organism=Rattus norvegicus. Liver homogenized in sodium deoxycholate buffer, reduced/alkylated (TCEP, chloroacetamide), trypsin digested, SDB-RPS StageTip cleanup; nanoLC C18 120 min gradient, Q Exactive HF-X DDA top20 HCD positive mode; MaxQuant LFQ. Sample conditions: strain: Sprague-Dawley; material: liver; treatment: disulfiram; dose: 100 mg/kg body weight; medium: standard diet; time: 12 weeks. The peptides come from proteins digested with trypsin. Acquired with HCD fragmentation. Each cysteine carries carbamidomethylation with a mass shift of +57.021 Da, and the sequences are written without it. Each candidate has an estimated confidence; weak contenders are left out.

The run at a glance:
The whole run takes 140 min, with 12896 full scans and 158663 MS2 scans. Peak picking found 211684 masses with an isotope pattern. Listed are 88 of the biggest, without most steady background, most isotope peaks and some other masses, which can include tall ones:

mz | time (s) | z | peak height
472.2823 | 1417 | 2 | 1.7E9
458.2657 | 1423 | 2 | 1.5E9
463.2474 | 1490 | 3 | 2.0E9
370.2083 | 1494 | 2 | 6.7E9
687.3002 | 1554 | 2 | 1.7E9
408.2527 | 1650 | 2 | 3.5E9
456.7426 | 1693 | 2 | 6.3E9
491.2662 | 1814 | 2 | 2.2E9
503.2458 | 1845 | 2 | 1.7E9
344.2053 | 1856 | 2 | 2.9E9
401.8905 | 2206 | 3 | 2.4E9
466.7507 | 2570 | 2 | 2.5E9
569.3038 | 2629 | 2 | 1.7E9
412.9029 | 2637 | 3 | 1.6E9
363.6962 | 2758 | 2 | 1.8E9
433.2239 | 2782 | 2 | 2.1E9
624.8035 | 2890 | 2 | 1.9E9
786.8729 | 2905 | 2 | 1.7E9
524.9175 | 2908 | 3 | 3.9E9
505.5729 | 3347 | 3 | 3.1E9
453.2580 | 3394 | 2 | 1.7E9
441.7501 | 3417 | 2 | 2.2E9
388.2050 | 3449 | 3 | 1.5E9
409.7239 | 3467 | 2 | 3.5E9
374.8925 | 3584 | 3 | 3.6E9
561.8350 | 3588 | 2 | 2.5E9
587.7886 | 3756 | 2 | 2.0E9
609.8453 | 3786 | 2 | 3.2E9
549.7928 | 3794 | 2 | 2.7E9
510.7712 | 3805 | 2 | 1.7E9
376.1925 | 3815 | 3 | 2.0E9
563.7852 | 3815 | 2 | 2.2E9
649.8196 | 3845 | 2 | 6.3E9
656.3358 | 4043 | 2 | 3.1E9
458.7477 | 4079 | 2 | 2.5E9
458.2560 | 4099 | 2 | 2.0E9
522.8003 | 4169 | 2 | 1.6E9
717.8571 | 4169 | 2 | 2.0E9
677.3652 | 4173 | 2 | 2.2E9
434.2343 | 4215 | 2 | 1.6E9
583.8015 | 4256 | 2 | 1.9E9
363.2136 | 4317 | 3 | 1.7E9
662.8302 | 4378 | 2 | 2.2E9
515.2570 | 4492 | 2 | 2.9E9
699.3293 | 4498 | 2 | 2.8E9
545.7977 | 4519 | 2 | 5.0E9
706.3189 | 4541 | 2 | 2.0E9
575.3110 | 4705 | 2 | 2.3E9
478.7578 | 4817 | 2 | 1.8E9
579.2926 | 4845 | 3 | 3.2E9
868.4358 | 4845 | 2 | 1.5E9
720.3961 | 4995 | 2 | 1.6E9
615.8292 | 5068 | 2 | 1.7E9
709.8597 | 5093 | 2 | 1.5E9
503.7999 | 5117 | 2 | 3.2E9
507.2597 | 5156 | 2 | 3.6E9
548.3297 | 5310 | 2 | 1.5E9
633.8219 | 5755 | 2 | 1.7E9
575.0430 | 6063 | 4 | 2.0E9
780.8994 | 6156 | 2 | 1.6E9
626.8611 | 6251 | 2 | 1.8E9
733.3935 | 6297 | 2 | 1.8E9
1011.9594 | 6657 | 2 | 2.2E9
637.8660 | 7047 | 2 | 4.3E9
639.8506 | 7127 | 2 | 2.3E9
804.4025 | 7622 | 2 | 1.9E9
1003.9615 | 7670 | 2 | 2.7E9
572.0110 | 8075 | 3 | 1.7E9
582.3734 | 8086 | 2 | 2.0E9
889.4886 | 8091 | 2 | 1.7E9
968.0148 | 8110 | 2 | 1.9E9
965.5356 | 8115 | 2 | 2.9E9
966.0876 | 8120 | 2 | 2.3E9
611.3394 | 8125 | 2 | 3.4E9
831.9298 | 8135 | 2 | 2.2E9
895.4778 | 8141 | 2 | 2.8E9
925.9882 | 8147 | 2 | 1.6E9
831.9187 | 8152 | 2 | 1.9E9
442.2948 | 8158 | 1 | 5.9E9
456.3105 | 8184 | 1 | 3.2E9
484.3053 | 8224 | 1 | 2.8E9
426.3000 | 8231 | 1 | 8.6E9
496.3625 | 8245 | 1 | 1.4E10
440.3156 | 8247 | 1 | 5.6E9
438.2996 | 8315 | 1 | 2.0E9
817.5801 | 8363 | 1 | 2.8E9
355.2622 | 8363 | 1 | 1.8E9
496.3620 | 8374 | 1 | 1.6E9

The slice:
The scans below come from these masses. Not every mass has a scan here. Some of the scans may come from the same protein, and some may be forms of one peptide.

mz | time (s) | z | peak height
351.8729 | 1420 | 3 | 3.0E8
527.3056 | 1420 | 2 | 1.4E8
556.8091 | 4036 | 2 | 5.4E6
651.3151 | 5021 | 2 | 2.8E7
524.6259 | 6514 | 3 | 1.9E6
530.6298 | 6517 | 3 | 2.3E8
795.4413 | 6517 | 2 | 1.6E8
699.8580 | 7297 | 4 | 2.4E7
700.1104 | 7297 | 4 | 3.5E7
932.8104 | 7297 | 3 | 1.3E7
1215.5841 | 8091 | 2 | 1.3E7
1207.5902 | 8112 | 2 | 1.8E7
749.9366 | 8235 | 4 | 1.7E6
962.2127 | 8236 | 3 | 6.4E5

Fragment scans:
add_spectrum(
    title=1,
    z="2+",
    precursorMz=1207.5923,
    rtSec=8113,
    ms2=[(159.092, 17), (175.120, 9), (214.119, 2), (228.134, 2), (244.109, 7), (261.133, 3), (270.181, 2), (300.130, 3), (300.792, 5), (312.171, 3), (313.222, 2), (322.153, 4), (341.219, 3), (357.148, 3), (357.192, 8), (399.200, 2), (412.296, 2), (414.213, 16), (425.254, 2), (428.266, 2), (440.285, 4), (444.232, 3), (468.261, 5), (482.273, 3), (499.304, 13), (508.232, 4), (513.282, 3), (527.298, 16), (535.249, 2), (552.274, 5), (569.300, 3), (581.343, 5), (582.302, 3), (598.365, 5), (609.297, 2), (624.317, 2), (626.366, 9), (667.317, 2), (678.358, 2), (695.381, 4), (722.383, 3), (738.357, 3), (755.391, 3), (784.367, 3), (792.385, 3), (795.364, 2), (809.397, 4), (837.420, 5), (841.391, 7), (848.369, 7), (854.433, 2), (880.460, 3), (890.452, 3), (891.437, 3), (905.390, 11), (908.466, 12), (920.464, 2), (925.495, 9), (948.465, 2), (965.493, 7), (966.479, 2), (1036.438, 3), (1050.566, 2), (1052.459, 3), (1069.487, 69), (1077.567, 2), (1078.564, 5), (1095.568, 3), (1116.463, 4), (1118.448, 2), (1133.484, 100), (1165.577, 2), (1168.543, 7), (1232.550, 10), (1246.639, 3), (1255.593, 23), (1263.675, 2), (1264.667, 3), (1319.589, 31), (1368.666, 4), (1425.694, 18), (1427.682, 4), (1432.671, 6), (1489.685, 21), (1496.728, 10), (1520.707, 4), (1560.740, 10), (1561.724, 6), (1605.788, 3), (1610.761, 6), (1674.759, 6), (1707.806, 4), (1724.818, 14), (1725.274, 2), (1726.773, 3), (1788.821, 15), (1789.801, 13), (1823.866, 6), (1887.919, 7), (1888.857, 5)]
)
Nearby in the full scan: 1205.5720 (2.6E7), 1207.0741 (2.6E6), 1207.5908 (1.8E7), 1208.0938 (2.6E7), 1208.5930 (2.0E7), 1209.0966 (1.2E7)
Interpretation: GLWGLVNNAGISVPMGPNEWM(ox)R (almost certain)
Protein: Retinol dehydrogenase 7 (Rdh7, P55006)
Peak labels: 175.12 -> y(1) | 322.15 -> y(2) | 508.23 -> y(3) | 848.37 -> y(6) | 905.39 -> y(7) | 1036.44 -> y(8) | 1133.48 -> y(9) | 1232.55 -> y(10) | 1319.59 -> y(11) | 1432.67 -> y(12) | 1489.69 -> y(13) | 1560.74 -> y(14) | 1674.76 -> y(15) | 1788.82 -> y(16) | 1887.92 -> y(17) | 357.19 -> b(3) | 414.21 -> b(4) | 527.30 -> b(5) | 626.37 -> b(6) | 925.50 -> b(9) | 444.23 -> y(3)-64 | 841.39 -> y(7)-64 | 1069.49 -> y(9)-64 | 1116.46 -> y(9)-17 | 1255.59 -> y(11)-64 | 1368.67 -> y(12)-64 | 1425.69 -> y(13)-64 | 1496.73 -> y(14)-64 | 1724.82 -> y(16)-64 | 837.42 -> b(8)-17 | 908.47 -> b(9)-17 | 965.49 -> b(10)-17 | 1077.57 -> b(11)-18 | 1078.56 -> b(11)-17 | 1165.58 -> b(12)-17 | 1263.68 -> b(13)-18 | 1264.67 -> b(13)-17 | 499.30 -> a(5) | 214.12 -> VN internal | 244.11 -> WG internal | 270.18 -> GLV internal | 300.13 -> NNA internal | 399.20 -> VNNA internal | 159.09 -> imm(W)

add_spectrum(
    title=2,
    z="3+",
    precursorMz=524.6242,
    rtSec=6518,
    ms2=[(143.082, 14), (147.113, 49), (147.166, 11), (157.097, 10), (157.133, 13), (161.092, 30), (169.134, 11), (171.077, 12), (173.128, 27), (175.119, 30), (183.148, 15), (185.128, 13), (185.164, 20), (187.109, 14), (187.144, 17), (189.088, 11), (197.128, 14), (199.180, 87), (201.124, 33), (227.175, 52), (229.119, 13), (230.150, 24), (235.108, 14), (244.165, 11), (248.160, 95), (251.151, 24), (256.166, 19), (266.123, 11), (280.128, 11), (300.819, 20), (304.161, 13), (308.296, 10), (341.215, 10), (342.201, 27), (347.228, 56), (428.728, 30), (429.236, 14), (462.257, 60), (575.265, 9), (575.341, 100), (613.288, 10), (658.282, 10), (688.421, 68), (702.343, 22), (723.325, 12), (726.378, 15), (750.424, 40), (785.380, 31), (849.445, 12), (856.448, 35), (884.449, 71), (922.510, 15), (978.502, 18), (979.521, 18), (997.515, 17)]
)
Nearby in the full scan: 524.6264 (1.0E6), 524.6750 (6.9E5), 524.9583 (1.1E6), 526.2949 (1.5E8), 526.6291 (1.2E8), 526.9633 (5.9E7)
Interpretation: TSDRLET(-h2o)VILDVTK (more likely than not)
Protein: Retinol dehydrogenase 7 (Rdh7, P55006) (or a close relative), if the peptide is right
Peak labels: 147.11 -> y(1) | 248.16 -> y(2) | 347.23 -> y(3) | 462.26 -> y(4) | 575.34 -> y(5) | 688.42 -> y(6) | 189.09 -> b(2) | 702.34 -> b(6) | 785.38 -> b(7) | 884.45 -> b(8) | 230.15 -> y(2)-18 | 171.08 -> b(2)-18 | 979.52 -> b(9)-18 | 161.09 -> a(2) | 856.45 -> a(8) | 173.13 -> VT-28 internal | 199.18 -> IL-28 internal | 201.12 -> VT internal | 227.18 -> IL internal | 229.12 -> LD internal | 342.20 -> ILD internal | 429.24 -> LDVT internal

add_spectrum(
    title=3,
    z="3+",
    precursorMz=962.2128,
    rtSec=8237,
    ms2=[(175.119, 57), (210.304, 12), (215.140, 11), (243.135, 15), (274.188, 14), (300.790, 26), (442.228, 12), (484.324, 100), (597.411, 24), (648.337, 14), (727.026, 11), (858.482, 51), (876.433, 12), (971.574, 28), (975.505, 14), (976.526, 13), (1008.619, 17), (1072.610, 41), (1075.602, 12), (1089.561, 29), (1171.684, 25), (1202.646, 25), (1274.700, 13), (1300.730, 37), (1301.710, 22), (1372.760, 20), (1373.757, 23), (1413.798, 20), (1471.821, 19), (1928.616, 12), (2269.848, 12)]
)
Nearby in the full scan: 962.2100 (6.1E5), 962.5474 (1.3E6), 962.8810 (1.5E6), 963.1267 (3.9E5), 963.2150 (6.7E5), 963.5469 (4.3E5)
Interpretation: KDFASVLDVNLLGVIEVTLNM(ox)LPLVR (almost certain)
Protein: Retinol dehydrogenase 7 (Rdh7, P55006)
Peak labels: 175.12 -> y(1) | 274.19 -> y(2) | 484.32 -> y(4) | 597.41 -> y(5) | 858.48 -> y(7) | 971.57 -> y(8) | 1072.61 -> y(9) | 1171.68 -> y(10) | 1300.73 -> y(11) | 1413.80 -> y(12) | 648.34 -> b(6) | 876.43 -> b(8) | 975.51 -> b(9) | 1089.56 -> b(10) | 1202.65 -> b(11) | 1372.76 -> b(13) | 1471.82 -> b(14) | 1008.62 -> y(9)-64 | 215.14 -> TL internal | 243.14 -> IE internal | 442.23 -> LDVN internal | 1373.76 -> b(13) 13C

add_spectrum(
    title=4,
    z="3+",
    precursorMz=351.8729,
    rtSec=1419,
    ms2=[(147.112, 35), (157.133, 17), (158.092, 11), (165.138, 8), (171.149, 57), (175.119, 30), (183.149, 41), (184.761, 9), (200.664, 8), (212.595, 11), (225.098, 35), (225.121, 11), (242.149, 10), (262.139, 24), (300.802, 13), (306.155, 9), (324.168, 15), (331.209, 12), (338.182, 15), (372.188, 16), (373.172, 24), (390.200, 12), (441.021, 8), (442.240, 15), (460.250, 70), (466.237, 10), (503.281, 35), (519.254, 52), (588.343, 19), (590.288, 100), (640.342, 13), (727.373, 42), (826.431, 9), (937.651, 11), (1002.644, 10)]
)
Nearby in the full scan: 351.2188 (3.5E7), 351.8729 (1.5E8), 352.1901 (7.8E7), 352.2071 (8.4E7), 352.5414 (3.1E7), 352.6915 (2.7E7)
Interpretation: KVVSHLQDK (almost certain)
Protein: Retinol dehydrogenase 7 (Rdh7, P55006) (or a close relative)
Peak labels: 147.11 -> y(1) | 262.14 -> y(2) | 390.20 -> y(3) | 503.28 -> y(4) | 640.34 -> y(5) | 727.37 -> y(6) | 372.19 -> y(3)-18 | 373.17 -> y(3)-17 | 306.16 -> VSH-18 internal | 324.17 -> VSH internal | 338.18 -> SHL internal | 466.24 -> SHLQ internal

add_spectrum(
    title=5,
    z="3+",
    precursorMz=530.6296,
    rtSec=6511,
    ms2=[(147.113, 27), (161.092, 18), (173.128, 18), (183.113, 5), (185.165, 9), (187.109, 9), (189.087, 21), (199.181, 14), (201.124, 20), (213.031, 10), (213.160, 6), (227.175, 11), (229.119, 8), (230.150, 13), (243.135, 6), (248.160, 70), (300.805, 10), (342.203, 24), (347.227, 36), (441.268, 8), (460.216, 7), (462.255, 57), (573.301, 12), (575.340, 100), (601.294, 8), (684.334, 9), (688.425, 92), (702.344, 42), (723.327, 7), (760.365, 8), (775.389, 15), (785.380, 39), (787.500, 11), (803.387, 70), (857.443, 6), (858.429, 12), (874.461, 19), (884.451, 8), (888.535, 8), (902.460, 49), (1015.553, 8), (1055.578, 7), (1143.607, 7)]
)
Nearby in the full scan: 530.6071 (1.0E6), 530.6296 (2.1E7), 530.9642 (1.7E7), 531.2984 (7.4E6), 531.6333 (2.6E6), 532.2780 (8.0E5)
Interpretation: TSDRLETVILDVTK (almost certain)
Protein: Retinol dehydrogenase 7 (Rdh7, P55006) (or a close relative)
Peak labels: 147.11 -> y(1) | 248.16 -> y(2) | 347.23 -> y(3) | 462.26 -> y(4) | 575.34 -> y(5) | 688.43 -> y(6) | 787.50 -> y(7) | 888.54 -> y(8) | 189.09 -> b(2) | 460.22 -> b(4) | 573.30 -> b(5) | 702.34 -> b(6) | 803.39 -> b(7) | 902.46 -> b(8) | 1015.55 -> b(9) | 230.15 -> y(2)-18 | 684.33 -> b(6)-18 | 785.38 -> b(7)-18 | 884.45 -> b(8)-18 | 161.09 -> a(2) | 874.46 -> a(8) | 173.13 -> TV-28 internal | 183.11 -> TV-18 internal | 185.17 -> VI-28 internal | 199.18 -> IL-28 internal | 201.12 -> TV internal | 213.16 -> VI internal | 227.18 -> IL internal | 229.12 -> LD internal | 243.14 -> LE internal | 342.20 -> ILD internal | 441.27 -> VILD internal

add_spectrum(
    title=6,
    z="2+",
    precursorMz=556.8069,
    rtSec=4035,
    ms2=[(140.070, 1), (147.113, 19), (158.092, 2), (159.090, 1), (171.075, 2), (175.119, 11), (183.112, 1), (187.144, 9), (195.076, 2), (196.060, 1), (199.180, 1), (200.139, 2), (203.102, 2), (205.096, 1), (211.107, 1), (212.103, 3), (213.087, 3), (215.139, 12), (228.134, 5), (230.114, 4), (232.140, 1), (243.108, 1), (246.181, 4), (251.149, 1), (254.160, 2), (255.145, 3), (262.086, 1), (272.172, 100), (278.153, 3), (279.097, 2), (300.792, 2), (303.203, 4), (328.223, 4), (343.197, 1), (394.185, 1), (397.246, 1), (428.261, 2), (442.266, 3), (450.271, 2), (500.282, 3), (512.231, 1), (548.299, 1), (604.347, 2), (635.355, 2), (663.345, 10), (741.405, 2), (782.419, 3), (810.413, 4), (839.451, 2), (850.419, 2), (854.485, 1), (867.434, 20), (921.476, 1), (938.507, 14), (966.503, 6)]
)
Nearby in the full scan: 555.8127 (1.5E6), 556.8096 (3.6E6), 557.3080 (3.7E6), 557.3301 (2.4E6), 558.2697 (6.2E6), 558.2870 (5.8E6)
Interpretation: RELTYFGVK (almost certain)
Protein: Retinol dehydrogenase 7 (Rdh7, P55006)
Peak labels: 147.11 -> y(1) | 246.18 -> y(2) | 303.20 -> y(3) | 450.27 -> y(4) | 500.28 -> b(4) | 663.35 -> b(5) | 810.41 -> b(6) | 867.43 -> b(7) | 966.50 -> b(8) | 782.42 -> a(6) | 938.51 -> a(8) | 548.30 -> parent-17^2

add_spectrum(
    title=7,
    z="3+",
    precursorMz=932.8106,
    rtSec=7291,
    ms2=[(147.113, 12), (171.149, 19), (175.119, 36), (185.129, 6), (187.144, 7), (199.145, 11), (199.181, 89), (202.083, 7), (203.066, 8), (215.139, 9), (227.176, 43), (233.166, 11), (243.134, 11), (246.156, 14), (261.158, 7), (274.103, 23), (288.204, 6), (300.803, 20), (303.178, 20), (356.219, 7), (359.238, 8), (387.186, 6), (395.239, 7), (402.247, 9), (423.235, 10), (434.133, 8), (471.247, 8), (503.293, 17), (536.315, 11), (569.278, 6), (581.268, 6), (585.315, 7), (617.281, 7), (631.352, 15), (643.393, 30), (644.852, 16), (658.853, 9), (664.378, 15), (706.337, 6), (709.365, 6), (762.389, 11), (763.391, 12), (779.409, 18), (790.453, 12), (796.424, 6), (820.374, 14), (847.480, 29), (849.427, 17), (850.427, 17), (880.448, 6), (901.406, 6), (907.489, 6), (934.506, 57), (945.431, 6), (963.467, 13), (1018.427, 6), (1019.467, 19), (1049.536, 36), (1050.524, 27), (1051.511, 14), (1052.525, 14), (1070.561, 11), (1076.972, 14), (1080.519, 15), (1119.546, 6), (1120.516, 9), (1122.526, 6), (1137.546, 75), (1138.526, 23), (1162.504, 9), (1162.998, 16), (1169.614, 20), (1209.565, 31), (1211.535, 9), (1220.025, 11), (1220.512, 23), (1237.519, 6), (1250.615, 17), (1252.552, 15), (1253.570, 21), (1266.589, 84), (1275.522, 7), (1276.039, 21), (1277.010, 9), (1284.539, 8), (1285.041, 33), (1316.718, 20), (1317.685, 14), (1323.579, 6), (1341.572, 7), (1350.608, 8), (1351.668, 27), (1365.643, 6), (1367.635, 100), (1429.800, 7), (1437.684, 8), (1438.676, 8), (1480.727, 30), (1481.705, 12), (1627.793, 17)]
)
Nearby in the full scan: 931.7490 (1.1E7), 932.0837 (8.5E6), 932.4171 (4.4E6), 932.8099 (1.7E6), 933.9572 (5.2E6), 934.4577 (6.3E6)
Interpretation: VVSHLQDKYVFITGCDSGFGNLLAR (almost certain)
Protein: Retinol dehydrogenase 7 (Rdh7, P55006) (or a close relative)
Peak labels: 175.12 -> y(1) | 246.16 -> y(2) | 359.24 -> y(3) | 643.39 -> y(6) | 790.45 -> y(7) | 847.48 -> y(8) | 934.51 -> y(9) | 1049.54 -> y(10) | 1209.57 -> y(11) | 1266.59 -> y(12) | 1367.64 -> y(13) | 1480.73 -> y(14) | 1627.79 -> y(15) | 199.15 -> b(2) | 423.24 -> b(4) | 536.32 -> b(5) | 664.38 -> b(6) | 779.41 -> b(7) | 907.49 -> b(8) | 1070.56 -> b(9) | 1169.61 -> b(10) | 585.32 -> b(10)^2 | 1316.72 -> b(11) | 658.85 -> b(11)^2 | 1429.80 -> b(12) | 1350.61 -> y(13)-17 | 1122.53 -> y(20)-17^2 | 762.39 -> b(7)-17 | 171.15 -> a(2) | 395.24 -> a(4) | 434.13 -> TGCD internal

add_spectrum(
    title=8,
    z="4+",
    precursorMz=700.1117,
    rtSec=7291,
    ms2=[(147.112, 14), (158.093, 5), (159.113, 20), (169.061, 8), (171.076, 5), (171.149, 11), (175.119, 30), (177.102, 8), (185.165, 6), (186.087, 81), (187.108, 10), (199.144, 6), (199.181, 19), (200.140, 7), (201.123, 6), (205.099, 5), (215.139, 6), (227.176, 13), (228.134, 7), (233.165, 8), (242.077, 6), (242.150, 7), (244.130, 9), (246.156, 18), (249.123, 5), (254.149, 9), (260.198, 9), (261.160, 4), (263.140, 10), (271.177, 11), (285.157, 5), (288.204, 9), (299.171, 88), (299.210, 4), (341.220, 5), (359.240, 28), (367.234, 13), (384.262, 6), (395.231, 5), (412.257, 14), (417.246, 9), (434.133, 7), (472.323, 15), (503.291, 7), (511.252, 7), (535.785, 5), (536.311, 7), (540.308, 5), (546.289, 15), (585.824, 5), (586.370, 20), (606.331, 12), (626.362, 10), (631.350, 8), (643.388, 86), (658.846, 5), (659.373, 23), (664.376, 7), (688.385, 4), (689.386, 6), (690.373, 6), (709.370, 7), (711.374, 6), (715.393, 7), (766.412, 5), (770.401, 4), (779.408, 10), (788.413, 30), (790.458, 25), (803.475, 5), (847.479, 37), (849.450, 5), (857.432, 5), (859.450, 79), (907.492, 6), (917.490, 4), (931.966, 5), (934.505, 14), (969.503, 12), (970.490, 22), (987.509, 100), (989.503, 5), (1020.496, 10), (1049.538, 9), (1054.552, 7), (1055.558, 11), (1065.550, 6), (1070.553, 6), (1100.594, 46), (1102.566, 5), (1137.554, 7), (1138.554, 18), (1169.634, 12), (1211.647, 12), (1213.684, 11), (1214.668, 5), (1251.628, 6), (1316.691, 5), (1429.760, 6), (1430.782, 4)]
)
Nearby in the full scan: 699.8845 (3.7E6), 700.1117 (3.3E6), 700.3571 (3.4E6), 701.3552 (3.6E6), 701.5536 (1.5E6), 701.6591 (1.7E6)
Interpretation: VVSHLQDKYVFITGCDSGFGNLLAR selected as M+1 (almost certain)
Protein: Retinol dehydrogenase 7 (Rdh7, P55006) (or a close relative)
Peak labels: 175.12 -> y(1) | 246.16 -> y(2) | 359.24 -> y(3) | 472.32 -> y(4) | 586.37 -> y(5) | 643.39 -> y(6) | 790.46 -> y(7) | 847.48 -> y(8) | 934.51 -> y(9) | 1049.54 -> y(10) | 199.14 -> b(2) | 536.31 -> b(5) | 664.38 -> b(6) | 779.41 -> b(7) | 907.49 -> b(8) | 1070.55 -> b(9) | 535.79 -> b(9)^2 | 1169.63 -> b(10) | 1316.69 -> b(11) | 658.85 -> b(11)^2 | 1429.76 -> b(12) | 715.39 -> b(12)^2 | 931.97 -> b(16)^2 | 158.09 -> y(1)-17 | 626.36 -> y(6)-17 | 917.49 -> y(9)-17 | 171.15 -> a(2) | 285.16 -> GNL internal | 341.22 -> NLL internal | 412.26 -> NLLA internal | 434.13 -> TGCD internal

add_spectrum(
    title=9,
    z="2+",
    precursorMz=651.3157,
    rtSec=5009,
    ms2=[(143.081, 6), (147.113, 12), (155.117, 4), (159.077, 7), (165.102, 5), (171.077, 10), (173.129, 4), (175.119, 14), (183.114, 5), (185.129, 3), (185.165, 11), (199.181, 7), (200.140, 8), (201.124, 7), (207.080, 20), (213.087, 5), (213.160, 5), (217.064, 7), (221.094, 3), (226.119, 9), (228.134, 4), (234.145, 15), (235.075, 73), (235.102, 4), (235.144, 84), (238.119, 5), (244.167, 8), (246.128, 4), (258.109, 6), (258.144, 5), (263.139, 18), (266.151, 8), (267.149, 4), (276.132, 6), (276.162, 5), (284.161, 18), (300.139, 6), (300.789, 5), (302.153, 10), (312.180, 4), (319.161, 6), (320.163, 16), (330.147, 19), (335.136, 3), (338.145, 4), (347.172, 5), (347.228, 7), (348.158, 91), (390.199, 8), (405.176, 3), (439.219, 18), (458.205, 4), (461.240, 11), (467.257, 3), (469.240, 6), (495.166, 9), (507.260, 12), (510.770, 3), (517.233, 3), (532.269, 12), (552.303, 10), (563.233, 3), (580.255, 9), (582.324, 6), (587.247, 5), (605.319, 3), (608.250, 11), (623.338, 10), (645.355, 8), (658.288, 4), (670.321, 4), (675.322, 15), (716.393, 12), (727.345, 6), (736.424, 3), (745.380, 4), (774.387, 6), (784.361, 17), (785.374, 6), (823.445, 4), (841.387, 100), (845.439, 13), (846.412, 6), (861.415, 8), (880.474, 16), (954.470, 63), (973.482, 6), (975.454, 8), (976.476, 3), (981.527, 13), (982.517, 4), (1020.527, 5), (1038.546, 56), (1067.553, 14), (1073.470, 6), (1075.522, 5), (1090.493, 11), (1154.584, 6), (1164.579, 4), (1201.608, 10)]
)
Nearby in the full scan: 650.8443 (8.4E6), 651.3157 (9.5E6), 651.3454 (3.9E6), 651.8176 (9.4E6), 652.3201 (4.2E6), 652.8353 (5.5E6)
Interpretation: M(ox)SLLGGGYCISK (almost certain)
Protein: Retinol dehydrogenase 7 (Rdh7, P55006)
Peak labels: 147.11 -> y(1) | 234.15 -> y(2) | 347.23 -> y(3) | 507.26 -> y(4) | 670.32 -> y(5) | 727.35 -> y(6) | 784.36 -> y(7) | 841.39 -> y(8) | 954.47 -> y(9) | 1067.55 -> y(10) | 1154.58 -> y(11) | 235.08 -> b(2) | 348.16 -> b(3) | 461.24 -> b(4) | 171.08 -> b(2)-64 | 217.06 -> b(2)-18 | 284.16 -> b(3)-64 | 330.15 -> b(3)-18 | 207.08 -> a(2) | 320.16 -> a(3) | 173.13 -> SL-28 internal | 183.11 -> SL-18 internal | 201.12 -> SL internal | 221.09 -> GY internal | 228.13 -> LGG internal | 335.14 -> GGGY internal

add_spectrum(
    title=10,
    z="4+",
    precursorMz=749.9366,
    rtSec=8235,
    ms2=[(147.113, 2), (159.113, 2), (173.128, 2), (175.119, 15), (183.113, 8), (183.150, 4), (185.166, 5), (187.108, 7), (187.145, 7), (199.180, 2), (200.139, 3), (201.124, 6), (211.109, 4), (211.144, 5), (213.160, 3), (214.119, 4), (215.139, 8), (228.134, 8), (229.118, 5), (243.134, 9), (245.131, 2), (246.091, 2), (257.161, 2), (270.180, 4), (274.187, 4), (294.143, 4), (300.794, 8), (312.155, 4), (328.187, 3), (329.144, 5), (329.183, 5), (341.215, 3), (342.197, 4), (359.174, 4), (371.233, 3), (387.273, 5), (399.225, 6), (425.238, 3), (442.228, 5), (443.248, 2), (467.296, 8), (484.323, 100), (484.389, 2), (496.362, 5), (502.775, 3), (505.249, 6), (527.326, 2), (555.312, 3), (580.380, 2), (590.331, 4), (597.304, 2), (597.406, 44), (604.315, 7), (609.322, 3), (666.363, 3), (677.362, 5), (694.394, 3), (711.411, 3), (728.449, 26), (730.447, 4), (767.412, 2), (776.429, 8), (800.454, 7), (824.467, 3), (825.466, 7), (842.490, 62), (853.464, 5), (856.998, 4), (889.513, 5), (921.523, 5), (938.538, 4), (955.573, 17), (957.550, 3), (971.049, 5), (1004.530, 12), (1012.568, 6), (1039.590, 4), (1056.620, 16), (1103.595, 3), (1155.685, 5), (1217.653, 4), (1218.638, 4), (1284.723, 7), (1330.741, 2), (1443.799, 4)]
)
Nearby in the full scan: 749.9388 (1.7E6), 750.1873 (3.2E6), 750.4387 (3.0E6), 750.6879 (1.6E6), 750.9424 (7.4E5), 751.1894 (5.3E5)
Relative to scan 3, this peptide measures about 112.10 Da heavier. Recurring here: that scan's y(1), y(2), y(4) and y(5).
Interpretation: KKDFASVLDVNLLGVIEVTLNMLPLVR (almost certain)
Protein: Retinol dehydrogenase 7 (Rdh7, P55006)
Peak labels: 175.12 -> y(1) | 274.19 -> y(2) | 387.27 -> y(3) | 484.32 -> y(4) | 597.41 -> y(5) | 728.45 -> y(6) | 842.49 -> y(7) | 955.57 -> y(8) | 1056.62 -> y(9) | 1155.69 -> y(10) | 1284.72 -> y(11) | 590.33 -> b(5) | 677.36 -> b(6) | 776.43 -> b(7) | 889.51 -> b(8) | 1004.53 -> b(9) | 502.78 -> b(9)^2 | 1103.60 -> b(10) | 1217.65 -> b(11) | 609.32 -> b(11)^2 | 1330.74 -> b(12) | 1443.80 -> b(13) | 800.45 -> b(15)^2 | 857.00 -> b(16)^2 | 921.52 -> b(17)^2 | 971.05 -> b(18)^2 | 257.16 -> y(2)-17 | 467.30 -> y(4)-17 | 580.38 -> y(5)-17 | 711.41 -> y(6)-17 | 825.47 -> y(7)-17 | 938.54 -> y(8)-17 | 1039.59 -> y(9)-17 | 1012.57 -> b(19)-18^2 | 159.11 -> SV-28 internal | 173.13 -> VT-28 internal | 183.11 -> VT-18 internal | 183.15 -> LP-28 internal | 185.17 -> VL-28 internal | 187.11 -> SV internal | 187.15 -> TL-28 internal | 200.14 -> NL-28 internal | 201.12 -> VT internal | 211.14 -> LP internal | 213.16 -> VL internal | 214.12 -> VN internal | 215.14 -> TL internal | 228.13 -> NL internal | 229.12 -> LD internal | 243.13 -> IE internal | 245.13 -> ML internal | 246.09 -> NM internal | 270.18 -> LGV internal | 328.19 -> VLD internal | 329.14 -> DVN internal | 329.18 -> TLN internal | 341.22 -> NLL internal | 359.17 -> LNM internal | 399.23 -> GVIE internal | 442.23 -> LDVN internal | 443.25 -> IEVT internal

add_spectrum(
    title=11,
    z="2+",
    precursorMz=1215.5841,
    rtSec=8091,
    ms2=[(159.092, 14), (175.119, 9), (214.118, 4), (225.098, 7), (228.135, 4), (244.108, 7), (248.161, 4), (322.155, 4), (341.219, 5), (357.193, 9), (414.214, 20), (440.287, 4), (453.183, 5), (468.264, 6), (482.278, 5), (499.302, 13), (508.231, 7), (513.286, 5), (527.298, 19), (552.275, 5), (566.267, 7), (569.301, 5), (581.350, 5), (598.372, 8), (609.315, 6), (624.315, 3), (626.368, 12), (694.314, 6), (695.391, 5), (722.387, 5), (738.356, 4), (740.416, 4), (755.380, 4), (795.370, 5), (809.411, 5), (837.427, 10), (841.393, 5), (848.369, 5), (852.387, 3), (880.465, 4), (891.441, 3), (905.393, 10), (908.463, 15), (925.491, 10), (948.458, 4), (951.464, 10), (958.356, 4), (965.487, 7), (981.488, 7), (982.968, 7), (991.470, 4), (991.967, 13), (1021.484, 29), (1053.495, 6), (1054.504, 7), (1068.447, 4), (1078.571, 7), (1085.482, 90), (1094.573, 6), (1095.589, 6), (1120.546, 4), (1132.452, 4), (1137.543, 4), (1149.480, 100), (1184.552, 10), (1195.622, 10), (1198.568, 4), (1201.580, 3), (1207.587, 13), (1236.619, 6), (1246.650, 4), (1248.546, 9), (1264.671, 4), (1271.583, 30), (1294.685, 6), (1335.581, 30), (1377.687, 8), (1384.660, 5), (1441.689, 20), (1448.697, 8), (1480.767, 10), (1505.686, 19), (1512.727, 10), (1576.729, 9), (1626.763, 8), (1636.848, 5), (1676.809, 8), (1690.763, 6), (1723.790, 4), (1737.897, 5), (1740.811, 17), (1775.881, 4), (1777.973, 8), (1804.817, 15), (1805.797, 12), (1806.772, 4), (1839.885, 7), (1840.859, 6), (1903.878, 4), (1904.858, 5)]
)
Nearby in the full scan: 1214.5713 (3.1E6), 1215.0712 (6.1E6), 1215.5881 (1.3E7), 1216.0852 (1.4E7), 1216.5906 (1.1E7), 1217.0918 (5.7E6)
Compared with scan 1, this peptide measures about 15.98 Da heavier. Recurring here: scan 1's b(5), b(6), b(9), y(1), y(2), y(3), y(6) and y(7). Shifted by that mass: scan 1's y(9) to 1149.48, y(10) to 1248.55, y(11) to 1335.58, y(13) to 1505.69, y(14) to 1576.73.
Interpretation: GLWGLVNNAGISVPM(ox)GPNEWM(ox)R (almost certain)
Protein: Retinol dehydrogenase 7 (Rdh7, P55006)
Peak labels: 175.12 -> y(1) | 322.16 -> y(2) | 508.23 -> y(3) | 848.37 -> y(6) | 905.39 -> y(7) | 1149.48 -> y(9) | 1248.55 -> y(10) | 1335.58 -> y(11) | 1505.69 -> y(13) | 1576.73 -> y(14) | 1690.76 -> y(15) | 1804.82 -> y(16) | 1903.88 -> y(17) | 357.19 -> b(3) | 414.21 -> b(4) | 527.30 -> b(5) | 626.37 -> b(6) | 740.42 -> b(7) | 925.49 -> b(9) | 1095.59 -> b(11) | 841.39 -> y(7)-64 | 1085.48 -> y(9)-64 | 1132.45 -> y(9)-17 | 1184.55 -> y(10)-64 | 1271.58 -> y(11)-64 | 1384.66 -> y(12)-64 | 1441.69 -> y(13)-64 | 1512.73 -> y(14)-64 | 1626.76 -> y(15)-64 | 1740.81 -> y(16)-64 | 1839.89 -> y(17)-64 | 837.43 -> b(8)-17 | 908.46 -> b(9)-17 | 965.49 -> b(10)-17 | 1078.57 -> b(11)-17 | 1264.67 -> b(13)-17 | 1775.88 -> b(18)-18 | 499.30 -> a(5) | 598.37 -> a(6) | 159.09 -> imm(W)

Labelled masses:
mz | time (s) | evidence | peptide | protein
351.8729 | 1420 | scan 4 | KVVSHLQDK | Rdh7 (or a close relative)
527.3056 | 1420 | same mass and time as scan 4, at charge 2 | KVVSHLQDK | Rdh7 (or a close relative)
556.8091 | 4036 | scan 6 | RELTYFGVK | Rdh7
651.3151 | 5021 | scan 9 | M(ox)SLLGGGYCISK | Rdh7
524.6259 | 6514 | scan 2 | TSDRLET(-h2o)VILDVTK (uncertain) | Rdh7 (or a close relative), if the peptide is right
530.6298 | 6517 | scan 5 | TSDRLETVILDVTK | Rdh7 (or a close relative)
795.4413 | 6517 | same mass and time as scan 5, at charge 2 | TSDRLETVILDVTK | Rdh7 (or a close relative)
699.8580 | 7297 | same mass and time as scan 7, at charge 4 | VVSHLQDKYVFITGCDSGFGNLLAR | Rdh7 (or a close relative)
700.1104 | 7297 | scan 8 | VVSHLQDKYVFITGCDSGFGNLLAR selected as M+1 | Rdh7 (or a close relative)
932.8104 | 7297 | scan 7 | VVSHLQDKYVFITGCDSGFGNLLAR | Rdh7 (or a close relative)
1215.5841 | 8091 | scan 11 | GLWGLVNNAGISVPM(ox)GPNEWM(ox)R | Rdh7
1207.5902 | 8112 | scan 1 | GLWGLVNNAGISVPMGPNEWM(ox)R | Rdh7
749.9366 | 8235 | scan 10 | KKDFASVLDVNLLGVIEVTLNMLPLVR | Rdh7
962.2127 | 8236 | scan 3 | KDFASVLDVNLLGVIEVTLNM(ox)LPLVR | Rdh7

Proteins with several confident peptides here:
- Scans 1, 3, 4, 5, 6, 7, 8, 9, 10 and 11: 8 peptides of Retinol dehydrogenase 7 (Rdh7, P55006). These scans cover residues 22-47, 73-86, 105-153, 169-180 and 192-200 of its 317 residues. 3 of the peptides could also come from a close relative. Scan 2 may belong here too.